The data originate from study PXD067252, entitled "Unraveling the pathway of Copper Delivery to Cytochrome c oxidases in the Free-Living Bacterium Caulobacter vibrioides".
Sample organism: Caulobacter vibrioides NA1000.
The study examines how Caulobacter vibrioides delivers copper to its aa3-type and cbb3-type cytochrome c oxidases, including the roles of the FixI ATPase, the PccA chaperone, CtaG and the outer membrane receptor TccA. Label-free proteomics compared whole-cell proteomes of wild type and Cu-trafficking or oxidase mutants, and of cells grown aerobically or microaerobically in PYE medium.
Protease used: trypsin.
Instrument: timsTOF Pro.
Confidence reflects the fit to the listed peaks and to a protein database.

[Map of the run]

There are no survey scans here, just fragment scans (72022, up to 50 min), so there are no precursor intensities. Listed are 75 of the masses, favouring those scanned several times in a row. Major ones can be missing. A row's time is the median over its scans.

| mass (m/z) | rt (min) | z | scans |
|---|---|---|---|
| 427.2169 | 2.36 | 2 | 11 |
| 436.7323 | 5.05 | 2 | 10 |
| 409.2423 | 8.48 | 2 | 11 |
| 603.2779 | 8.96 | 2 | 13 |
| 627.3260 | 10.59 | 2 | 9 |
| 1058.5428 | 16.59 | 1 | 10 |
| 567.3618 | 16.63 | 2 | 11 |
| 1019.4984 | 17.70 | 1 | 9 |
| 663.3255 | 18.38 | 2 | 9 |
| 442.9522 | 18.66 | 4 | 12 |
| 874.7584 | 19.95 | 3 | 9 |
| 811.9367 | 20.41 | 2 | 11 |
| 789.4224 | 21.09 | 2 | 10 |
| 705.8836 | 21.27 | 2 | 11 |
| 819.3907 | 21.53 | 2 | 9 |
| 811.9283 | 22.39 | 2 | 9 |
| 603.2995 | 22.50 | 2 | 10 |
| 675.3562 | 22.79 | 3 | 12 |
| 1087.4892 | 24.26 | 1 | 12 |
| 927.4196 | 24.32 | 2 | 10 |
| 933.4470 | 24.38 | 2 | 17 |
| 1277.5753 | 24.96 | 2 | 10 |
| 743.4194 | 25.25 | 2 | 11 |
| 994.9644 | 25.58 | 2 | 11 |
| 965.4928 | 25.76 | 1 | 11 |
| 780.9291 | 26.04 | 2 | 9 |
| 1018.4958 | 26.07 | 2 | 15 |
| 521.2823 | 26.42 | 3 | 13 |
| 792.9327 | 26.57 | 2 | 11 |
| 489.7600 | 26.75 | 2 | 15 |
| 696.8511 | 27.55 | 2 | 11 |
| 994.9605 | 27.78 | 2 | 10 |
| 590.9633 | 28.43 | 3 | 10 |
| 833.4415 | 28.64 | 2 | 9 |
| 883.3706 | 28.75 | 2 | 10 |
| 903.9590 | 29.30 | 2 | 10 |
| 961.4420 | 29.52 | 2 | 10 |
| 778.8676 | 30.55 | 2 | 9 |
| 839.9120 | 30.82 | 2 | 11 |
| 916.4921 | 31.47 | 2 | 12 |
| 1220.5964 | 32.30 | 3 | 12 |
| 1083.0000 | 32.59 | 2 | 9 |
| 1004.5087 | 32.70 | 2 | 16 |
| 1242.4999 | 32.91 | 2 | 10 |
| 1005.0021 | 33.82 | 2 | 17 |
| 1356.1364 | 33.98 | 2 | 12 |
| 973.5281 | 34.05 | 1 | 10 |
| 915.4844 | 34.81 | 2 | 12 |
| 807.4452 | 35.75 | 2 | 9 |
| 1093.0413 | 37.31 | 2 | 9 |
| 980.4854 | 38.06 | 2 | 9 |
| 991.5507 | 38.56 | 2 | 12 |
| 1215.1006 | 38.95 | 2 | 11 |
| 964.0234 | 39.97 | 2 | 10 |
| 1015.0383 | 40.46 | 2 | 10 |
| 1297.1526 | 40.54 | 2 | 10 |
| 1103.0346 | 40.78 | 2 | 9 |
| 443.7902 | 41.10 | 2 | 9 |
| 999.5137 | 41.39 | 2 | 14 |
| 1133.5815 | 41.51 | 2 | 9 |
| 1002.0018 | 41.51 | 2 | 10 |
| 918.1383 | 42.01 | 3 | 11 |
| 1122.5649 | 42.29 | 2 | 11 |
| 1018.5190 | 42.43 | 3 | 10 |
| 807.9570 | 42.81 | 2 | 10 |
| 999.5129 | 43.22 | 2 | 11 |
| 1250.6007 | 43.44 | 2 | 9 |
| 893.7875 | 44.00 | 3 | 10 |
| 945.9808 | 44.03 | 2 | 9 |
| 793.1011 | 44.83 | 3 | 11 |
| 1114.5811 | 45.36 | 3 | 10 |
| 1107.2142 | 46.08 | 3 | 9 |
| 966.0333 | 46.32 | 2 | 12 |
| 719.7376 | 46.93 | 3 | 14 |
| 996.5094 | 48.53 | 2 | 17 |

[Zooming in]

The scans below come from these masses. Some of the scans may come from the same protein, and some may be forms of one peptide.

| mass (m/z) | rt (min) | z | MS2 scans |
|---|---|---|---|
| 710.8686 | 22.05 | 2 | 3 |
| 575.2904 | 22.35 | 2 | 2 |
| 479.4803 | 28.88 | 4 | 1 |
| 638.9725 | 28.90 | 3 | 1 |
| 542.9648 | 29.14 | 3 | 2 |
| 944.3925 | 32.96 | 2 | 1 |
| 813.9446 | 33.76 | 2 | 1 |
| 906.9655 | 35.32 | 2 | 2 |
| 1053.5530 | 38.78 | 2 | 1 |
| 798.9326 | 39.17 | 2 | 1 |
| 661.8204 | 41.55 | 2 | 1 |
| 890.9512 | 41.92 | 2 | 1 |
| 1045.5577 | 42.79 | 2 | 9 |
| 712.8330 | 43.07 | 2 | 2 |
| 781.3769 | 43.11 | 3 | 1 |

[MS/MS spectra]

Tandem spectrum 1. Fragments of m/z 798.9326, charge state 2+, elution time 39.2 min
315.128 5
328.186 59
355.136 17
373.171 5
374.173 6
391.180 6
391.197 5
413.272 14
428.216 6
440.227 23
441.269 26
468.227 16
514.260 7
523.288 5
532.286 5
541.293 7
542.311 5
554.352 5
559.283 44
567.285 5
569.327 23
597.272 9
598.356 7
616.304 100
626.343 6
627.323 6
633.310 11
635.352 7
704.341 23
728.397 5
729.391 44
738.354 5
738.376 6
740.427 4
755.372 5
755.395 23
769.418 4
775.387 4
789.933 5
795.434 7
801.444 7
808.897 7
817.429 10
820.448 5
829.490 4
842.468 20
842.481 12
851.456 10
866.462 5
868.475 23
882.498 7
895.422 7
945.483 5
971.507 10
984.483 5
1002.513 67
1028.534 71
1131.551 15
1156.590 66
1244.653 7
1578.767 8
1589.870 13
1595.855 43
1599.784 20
Leading candidate: VDLIQGEILGPATDR, 99%
Labelled peaks: 391.197 y3, 559.283 y5, 616.304 y6, 729.391 y7, 842.468 y8, 971.507 y9, 1028.534 y10, 1156.590 y11, 328.186 b3, 441.269 b4, 569.327 b5, 626.343 b6, 755.395 b7, 868.475 b8, 851.456 b8-NH3, 413.272 a4, 598.356 a6, 789.933 parent-H2O^2+, 315.128 internal QGE, 428.216 internal IQGE

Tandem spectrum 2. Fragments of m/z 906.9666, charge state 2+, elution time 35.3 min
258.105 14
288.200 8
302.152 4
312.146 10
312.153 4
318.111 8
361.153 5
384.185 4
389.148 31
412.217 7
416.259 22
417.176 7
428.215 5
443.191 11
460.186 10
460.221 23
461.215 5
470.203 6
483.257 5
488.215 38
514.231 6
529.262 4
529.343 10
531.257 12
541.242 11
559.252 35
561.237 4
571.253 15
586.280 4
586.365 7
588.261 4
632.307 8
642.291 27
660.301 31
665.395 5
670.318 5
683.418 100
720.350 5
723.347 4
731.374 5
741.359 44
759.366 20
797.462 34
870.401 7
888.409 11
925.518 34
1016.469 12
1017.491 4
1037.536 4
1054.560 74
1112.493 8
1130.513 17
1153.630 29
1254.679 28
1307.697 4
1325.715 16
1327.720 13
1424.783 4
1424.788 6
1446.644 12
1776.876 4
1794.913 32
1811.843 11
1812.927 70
Leading candidate: AGEMVATVEQNPGLQIR, 99%
Labelled peaks: 288.200 y2, 416.259 y3, 529.343 y4, 586.365 y5, 683.418 y6, 797.462 y7, 925.518 y8, 1054.560 y9, 1153.630 y10, 1254.679 y11, 1325.715 y12, 1424.788 y13, 258.105 b3, 389.148 b4, 488.215 b5, 559.252 b6, 660.301 b7, 759.366 b8, 888.409 b9, 1016.469 b10, 1130.513 b11, 1037.536 y9-NH3, 1307.697 y12-H2O, 470.203 b5-H2O, 541.242 b6-H2O, 642.291 b7-H2O, 741.359 b8-H2O, 870.401 b9-H2O, 1112.493 b11-H2O, 361.153 a4, 460.221 a5, 531.257 a6, 632.307 a7, 731.374 a8, 1812.927 parent, 302.152 internal MVA, 318.111 internal GEM, 417.176 internal GEMV

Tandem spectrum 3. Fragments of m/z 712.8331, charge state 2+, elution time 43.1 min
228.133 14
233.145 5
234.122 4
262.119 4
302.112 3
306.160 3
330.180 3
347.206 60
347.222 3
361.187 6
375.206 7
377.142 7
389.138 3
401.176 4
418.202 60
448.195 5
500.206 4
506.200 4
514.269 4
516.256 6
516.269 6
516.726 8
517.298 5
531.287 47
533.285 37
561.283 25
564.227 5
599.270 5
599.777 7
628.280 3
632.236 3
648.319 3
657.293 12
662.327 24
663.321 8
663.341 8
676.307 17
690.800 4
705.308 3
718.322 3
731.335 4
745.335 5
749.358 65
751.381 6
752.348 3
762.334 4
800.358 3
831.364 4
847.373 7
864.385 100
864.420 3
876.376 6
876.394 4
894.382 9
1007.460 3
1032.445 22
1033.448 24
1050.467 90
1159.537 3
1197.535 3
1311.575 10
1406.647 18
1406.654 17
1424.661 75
Leading candidate: LGGFWDSMLGEGR, 99%
Labelled peaks: 361.187 y3, 418.202 y4, 531.287 y5, 662.327 y6, 749.358 y7, 864.385 y8, 1050.467 y9, 1197.535 y10, 599.270 y10^2+, 1311.575 y12, 228.133 b3, 375.206 b4, 561.283 b5, 676.307 b6, 894.382 b8, 1007.460 b9, 401.176 y4-NH3, 1032.445 y9-H2O, 1033.448 y9-NH3, 516.726 y9-H2O^2+, 745.335 b7-H2O, 876.376 b8-H2O, 347.206 a4, 533.285 a5, 1424.661 parent, 262.119 internal GGF, 302.112 internal WD, 448.195 internal GGFW, 506.200 internal GFWD, 599.777 y10^2+ 13C

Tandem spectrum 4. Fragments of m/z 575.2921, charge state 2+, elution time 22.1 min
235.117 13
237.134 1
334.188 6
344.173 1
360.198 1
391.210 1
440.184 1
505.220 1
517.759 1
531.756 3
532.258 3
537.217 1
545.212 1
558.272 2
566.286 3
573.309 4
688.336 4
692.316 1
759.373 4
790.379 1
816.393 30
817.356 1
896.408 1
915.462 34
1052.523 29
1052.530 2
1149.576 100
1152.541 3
Leading candidate: PHVGADNVAGGR, 99%
Labelled peaks: 360.198 y4, 573.309 y6, 688.336 y7, 759.373 y8, 816.393 y9, 915.462 y10, 1052.523 y11, 235.117 b2, 334.188 b3, 391.210 b4, 790.379 b8, 517.759 y11-H2O^2+, 566.286 parent-H2O^2+, 1149.576 parent, 237.134 internal HV

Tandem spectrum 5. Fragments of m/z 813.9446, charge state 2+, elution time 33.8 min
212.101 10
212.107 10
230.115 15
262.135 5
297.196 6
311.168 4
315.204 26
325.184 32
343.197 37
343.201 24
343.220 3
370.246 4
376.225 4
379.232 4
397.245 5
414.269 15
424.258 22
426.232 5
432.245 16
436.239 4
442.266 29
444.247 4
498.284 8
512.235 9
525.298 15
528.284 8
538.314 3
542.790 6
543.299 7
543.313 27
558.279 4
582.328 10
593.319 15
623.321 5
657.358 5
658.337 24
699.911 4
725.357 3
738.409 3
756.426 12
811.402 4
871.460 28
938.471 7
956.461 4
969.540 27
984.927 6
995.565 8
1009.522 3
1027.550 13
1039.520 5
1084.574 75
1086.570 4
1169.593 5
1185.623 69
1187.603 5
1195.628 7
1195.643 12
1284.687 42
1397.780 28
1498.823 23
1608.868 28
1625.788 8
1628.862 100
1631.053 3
Leading candidate: AAISSWAALRGDRPR, 60% / AASISWAALRGDRPR, 10%
Labelled peaks, taking the likeliest candidate: 543.299 y4, 756.426 y6, 1284.687 y11, 343.197 b4, 871.460 b9, 1027.550 b10, 1084.574 b11, 542.790 b11^2+, 525.298 y4-H2O, 738.409 y6-H2O, 325.184 b4-H2O

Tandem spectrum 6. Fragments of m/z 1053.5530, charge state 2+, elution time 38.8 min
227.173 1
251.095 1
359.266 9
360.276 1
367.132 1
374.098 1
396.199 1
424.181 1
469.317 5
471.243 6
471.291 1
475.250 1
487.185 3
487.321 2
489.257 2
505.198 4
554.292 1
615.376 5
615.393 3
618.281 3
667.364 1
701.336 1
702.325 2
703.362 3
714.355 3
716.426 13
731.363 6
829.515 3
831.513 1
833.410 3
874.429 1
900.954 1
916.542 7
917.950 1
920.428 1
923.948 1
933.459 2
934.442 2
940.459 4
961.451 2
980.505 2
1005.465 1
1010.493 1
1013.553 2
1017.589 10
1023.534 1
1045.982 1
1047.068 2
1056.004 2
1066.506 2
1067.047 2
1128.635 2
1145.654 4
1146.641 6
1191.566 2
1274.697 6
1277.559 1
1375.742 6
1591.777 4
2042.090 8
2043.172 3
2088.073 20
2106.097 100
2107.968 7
Leading candidate: LIEDM(ox)LTEQTSITQQVLK, 99%
Labelled peaks: 359.266 y3, 487.321 y4, 615.376 y5, 716.426 y6, 829.515 y7, 916.542 y8, 1017.589 y9, 1145.654 y10, 1274.697 y11, 1375.742 y12, 940.459 y16^2+, 227.173 b2, 471.243 b4, 618.281 b5, 731.363 b6, 961.451 b8, 1128.635 y10-NH3, 667.364 b6-CH4SO, 933.459 a8, 2106.097 parent, 505.198 internal IEDM(ox)

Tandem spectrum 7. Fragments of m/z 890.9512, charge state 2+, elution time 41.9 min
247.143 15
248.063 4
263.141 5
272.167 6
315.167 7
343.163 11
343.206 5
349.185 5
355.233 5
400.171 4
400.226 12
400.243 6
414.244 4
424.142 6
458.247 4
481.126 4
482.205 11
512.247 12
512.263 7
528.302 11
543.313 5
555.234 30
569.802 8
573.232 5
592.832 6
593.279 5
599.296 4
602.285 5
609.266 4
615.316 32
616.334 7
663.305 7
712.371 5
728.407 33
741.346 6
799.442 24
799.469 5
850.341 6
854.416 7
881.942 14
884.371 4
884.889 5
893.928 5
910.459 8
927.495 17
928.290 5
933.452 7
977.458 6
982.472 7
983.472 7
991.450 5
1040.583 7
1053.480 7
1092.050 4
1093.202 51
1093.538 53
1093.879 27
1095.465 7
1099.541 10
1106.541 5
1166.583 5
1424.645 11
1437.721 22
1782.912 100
Leading candidate: IGGDPDWLQAISQGAPR, 99%
Labelled peaks: 272.167 y2, 343.206 y3, 400.226 y4, 615.316 y6, 728.407 y7, 799.442 y8, 927.495 y9, 1040.583 y10, 343.163 b4, 555.234 b6, 854.416 b8, 982.472 b9, 1053.480 b10, 1166.583 b11, 910.459 y9-NH3, 315.167 a4, 881.942 parent-H2O^2+, 512.247 internal PDWL, 983.472 b9 13C

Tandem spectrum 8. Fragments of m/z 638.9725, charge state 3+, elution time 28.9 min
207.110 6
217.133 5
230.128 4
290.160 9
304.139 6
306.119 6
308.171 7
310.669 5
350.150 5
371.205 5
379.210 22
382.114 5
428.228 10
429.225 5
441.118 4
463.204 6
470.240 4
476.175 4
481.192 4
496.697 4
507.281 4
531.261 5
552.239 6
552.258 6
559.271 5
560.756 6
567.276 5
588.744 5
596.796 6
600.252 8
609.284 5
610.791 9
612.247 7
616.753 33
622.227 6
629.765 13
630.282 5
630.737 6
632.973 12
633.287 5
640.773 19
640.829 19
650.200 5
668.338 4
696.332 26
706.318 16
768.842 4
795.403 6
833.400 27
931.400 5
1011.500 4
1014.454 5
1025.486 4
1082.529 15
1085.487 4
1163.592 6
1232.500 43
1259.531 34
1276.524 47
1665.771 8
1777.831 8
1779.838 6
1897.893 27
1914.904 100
Leading candidate: HGLAWMVATDHGGPNHSK, 90%
Labelled peaks: 371.205 y3, 833.400 y8, 560.756 y11^2+, 768.842 y14^2+, 1777.831 y17, 308.171 b3, 379.210 b4, 696.332 b6, 795.403 b7, 1082.529 b10, 931.400 y9-NH3, 552.239 y11-NH3^2+, 290.160 b3-H2O, 668.338 a6, 632.973 parent-H2O^3+, 633.287 parent-NH3^3+, 1914.904 parent, 428.228 internal GLAW

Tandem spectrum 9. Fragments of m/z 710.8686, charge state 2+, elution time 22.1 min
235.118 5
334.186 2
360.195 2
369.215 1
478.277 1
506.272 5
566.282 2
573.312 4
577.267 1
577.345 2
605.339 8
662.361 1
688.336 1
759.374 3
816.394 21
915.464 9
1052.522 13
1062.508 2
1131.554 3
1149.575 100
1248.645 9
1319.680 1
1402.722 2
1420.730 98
Against scan 4, the neutral mass is about 271.15 Da heavier. The peaks in common include scan 4's y4, y6, y7, y8, y9, y10 and y11. Moved by the same mass: scan 4's b2 to 506.272 (b5 here), b3 to 605.339 (b6 here), b4 to 662.361 (b7 here).
Leading candidate: TAVPHVGADNVAGGR, 99%
Labelled peaks: 360.195 y4, 573.312 y6, 688.336 y7, 759.374 y8, 816.394 y9, 915.464 y10, 1052.522 y11, 1149.575 y12, 1248.645 y13, 1319.680 y14, 369.215 b4, 506.272 b5, 605.339 b6, 662.361 b7, 566.282 y12-H2O^2+, 478.277 a5, 577.345 a6, 1420.730 parent, 235.118 internal PH, 334.186 internal VPH

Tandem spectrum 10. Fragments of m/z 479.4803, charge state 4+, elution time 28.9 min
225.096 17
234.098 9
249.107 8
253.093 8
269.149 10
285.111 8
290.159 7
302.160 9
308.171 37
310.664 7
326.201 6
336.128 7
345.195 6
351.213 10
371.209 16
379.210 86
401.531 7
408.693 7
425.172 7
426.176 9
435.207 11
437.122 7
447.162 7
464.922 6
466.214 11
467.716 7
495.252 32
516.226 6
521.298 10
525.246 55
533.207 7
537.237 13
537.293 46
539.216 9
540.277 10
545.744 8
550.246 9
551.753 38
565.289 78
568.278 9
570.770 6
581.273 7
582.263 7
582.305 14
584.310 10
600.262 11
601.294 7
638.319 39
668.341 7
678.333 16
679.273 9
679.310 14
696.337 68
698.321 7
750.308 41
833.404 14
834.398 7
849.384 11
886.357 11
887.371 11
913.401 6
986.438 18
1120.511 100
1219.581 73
Same neutral mass as scan 8, in a different charge state and at about the same time. Shared peaks include scan 8's b3, b4, b6, y3 and y8.
Leading candidate: HGLAWMVATDHGGPNHSK, 99%
Labelled peaks: 371.209 y3, 582.305 y5, 833.404 y8, 525.246 y10^2+, 1120.511 y11, 308.171 b3, 379.210 b4, 565.289 b5, 696.337 b6, 1219.581 b11, 678.333 y7-H2O, 679.310 y7-NH3, 408.693 y8-NH3^2+, 466.214 y9-NH3^2+, 551.753 y11-H2O^2+, 601.294 y12-H2O^2+, 290.159 b3-H2O, 351.213 a4, 537.293 a5, 668.341 a6, 253.093 internal DH

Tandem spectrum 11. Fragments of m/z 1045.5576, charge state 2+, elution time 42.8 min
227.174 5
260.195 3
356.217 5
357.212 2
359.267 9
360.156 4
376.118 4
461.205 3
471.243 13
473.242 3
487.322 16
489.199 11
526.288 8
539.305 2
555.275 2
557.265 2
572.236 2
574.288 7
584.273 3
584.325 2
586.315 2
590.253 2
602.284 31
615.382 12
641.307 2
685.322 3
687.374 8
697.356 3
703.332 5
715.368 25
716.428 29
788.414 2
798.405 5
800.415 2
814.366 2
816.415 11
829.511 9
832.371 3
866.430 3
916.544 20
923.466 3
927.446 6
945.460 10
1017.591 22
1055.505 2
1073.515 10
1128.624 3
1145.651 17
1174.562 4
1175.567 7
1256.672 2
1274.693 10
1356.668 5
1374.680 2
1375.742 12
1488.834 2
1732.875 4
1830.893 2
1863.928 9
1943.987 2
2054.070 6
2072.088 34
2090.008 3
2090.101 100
Compared with scan 6, this peptide measures about 15.99 Da lighter. Shared peaks include scan 6's y5, y6, y7, y8, y9, y10, y11 and y12. Moved by the same mass: scan 6's b5 to 602.284, b6 to 715.368, b8 to 945.460.
Leading candidate: LIEDMLTEQTSITQQVLK, 99%
Labelled peaks: 260.195 y2, 359.267 y3, 487.322 y4, 615.382 y5, 716.428 y6, 829.511 y7, 916.544 y8, 1017.591 y9, 1145.651 y10, 1274.693 y11, 1375.742 y12, 1488.834 y13, 1863.928 y16, 227.174 b2, 356.217 b3, 471.243 b4, 602.284 b5, 715.368 b6, 816.415 b7, 945.460 b8, 1073.515 b9, 1174.562 b10, 1374.680 b12, 1830.893 b16, 1943.987 b17, 1128.624 y10-NH3, 1256.672 y11-H2O, 923.466 y16-H2O^2+, 584.273 b5-H2O, 697.356 b6-H2O, 798.405 b7-H2O, 927.446 b8-H2O, 1055.505 b9-H2O, 1356.668 b12-H2O, 574.288 a5, 687.374 a6, 2090.101 parent, 360.156 internal DML, 376.118 internal EDM, 461.205 internal DMLT, 489.199 internal IEDM

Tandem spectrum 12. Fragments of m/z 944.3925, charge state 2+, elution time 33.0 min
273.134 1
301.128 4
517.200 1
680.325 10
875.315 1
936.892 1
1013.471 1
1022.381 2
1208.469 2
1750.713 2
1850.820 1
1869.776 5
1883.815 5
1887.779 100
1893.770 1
Leading candidate: HYTDGGEDFWPGEYSK, 90%
Labelled peaks: 680.325 y6, 1013.471 y8, 1750.713 y15, 301.128 b2, 517.200 b4, 875.315 b8, 1022.381 b9, 1208.469 b10, 273.134 a2, 1887.779 parent

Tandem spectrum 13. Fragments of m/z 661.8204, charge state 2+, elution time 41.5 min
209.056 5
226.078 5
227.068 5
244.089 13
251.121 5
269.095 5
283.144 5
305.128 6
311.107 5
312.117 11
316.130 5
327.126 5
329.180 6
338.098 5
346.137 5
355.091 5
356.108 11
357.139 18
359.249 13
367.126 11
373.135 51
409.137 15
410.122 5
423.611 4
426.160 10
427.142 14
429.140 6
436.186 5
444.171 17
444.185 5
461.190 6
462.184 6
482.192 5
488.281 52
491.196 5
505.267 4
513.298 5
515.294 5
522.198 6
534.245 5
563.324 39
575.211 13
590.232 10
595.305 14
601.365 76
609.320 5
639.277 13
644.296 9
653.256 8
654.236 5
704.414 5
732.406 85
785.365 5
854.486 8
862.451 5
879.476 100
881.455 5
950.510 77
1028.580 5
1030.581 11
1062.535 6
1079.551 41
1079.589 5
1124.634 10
Leading candidate: DQEAFMLEALR, 99%
Labelled peaks: 488.281 y4, 601.365 y5, 732.406 y6, 879.476 y7, 950.510 y8, 1079.551 y9, 244.089 b2, 373.135 b3, 444.171 b4, 862.451 y7-NH3, 1062.535 y9-NH3, 595.305 y10-H2O^2+, 226.078 b2-H2O, 227.068 b2-NH3, 356.108 b3-NH3, 426.160 b4-H2O, 427.142 b4-NH3

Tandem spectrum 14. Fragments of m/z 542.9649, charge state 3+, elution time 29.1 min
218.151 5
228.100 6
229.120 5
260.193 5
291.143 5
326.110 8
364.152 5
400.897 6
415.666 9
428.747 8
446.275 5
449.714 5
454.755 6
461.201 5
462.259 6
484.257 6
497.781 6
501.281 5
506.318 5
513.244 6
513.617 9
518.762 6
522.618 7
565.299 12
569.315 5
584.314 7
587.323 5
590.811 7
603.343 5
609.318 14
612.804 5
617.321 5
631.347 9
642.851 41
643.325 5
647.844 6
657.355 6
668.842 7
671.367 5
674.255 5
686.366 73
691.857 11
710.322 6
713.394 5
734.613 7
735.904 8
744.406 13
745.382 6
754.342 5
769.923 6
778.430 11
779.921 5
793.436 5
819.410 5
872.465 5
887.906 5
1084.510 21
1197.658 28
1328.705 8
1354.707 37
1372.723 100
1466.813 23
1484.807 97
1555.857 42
Leading candidate: AAISSWAALRGDRPR, 90%
Labelled peaks: 1197.658 y10, 642.851 y11^2+, 686.366 y12^2+, 1484.807 y13, 1555.857 y14, 778.430 y14^2+, 462.259 y8-NH3^2+, 497.781 y9-NH3^2+, 1354.707 y12-NH3, 1466.813 y13-H2O, 769.923 y14-NH3^2+

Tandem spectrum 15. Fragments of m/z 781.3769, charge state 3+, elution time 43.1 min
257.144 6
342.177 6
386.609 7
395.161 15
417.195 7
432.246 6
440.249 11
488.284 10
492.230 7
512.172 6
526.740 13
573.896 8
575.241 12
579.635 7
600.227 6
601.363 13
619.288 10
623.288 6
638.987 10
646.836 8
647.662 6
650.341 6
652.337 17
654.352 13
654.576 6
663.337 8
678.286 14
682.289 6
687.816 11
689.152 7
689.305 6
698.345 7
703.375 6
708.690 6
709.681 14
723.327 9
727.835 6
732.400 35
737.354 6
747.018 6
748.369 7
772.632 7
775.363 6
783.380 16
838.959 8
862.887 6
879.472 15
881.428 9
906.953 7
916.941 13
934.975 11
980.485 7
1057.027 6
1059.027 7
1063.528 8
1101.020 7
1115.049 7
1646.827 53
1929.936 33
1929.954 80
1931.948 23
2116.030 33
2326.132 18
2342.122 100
Relative to scan 13, this peptide measures about 1019.48 Da heavier. The peaks in common include that scan's y4, y5, y6 and y7.
Leading candidate: EPWPADPARDQEAFMLEALR, 90%
Labelled peaks: 488.284 y4, 601.363 y5, 732.400 y6, 879.472 y7, 440.249 y7^2+, 1646.827 y14, 881.428 y15^2+, 916.941 y16^2+, 1929.954 y17, 2116.030 y18, 492.230 b4-H2O, 678.286 b6-H2O, 623.288 b11-H2O^2+, 687.816 b12-H2O^2+, 723.327 b13-H2O^2+, 862.887 b15-NH3^2+, 775.363 parent-H2O^3+, 2342.122 parent

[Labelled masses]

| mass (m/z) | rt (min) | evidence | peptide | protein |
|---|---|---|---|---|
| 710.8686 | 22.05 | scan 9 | TAVPHVGADNVAGGR | ibpA |
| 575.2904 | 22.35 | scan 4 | PHVGADNVAGGR | ibpA |
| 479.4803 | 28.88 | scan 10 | HGLAWMVATDHGGPNHSK | Phosphoesterase (A0A0H3C7I9) |
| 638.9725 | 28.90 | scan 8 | HGLAWMVATDHGGPNHSK | Phosphoesterase (A0A0H3C7I9) |
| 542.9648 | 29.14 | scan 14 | AAISSWAALRGDRPR | gdhZ |
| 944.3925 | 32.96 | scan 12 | HYTDGGEDFWPGEYSK | Phosphoesterase (A0A0H3C7I9) |
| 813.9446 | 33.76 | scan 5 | AAISSWAALRGDRPR (uncertain) | gdhZ, if the peptide is right |
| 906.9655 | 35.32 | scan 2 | AGEMVATVEQNPGLQIR | ibpA |
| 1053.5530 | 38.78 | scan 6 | LIEDM(ox)LTEQTSITQQVLK | gdhZ |
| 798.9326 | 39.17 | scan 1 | VDLIQGEILGPATDR | Phosphoesterase (A0A0H3C7I9) |
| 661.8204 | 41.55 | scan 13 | DQEAFMLEALR | Phosphoesterase (A0A0H3C7I9) |
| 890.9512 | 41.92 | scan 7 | IGGDPDWLQAISQGAPR | DUF2059 domain-containing protein (A0A0H3CB21) |
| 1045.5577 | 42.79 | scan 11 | LIEDMLTEQTSITQQVLK | gdhZ |
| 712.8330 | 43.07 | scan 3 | LGGFWDSMLGEGR | Phosphoesterase (A0A0H3C7I9) |
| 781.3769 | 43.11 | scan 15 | EPWPADPARDQEAFMLEALR | Phosphoesterase (A0A0H3C7I9) |

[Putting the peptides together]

- Scans 1, 3, 8, 10, 12, 13 and 15: 6 peptides of Phosphoesterase (CCNA_01190, A0A0H3C7I9). These scans cover residues 106-123, 184-203, 293-305, 318-333 and 414-428 of its 509 residues.
- Scans 2, 4 and 9: 3 peptides of Inositol ABC transporter, periplasmic inositol-binding protein IbpA (ibpA, A0A0H3C834). These scans cover residues 133-147 and 269-285 of its 326 residues.
- Scans 6, 11 and 14: 2 peptides of NAD-specific glutamate dehydrogenase GdhZ (gdhZ, A0A0H3C571). These scans cover residues 1525-1542 and 1558-1572 of its 1607 residues. Scan 5 may belong here too.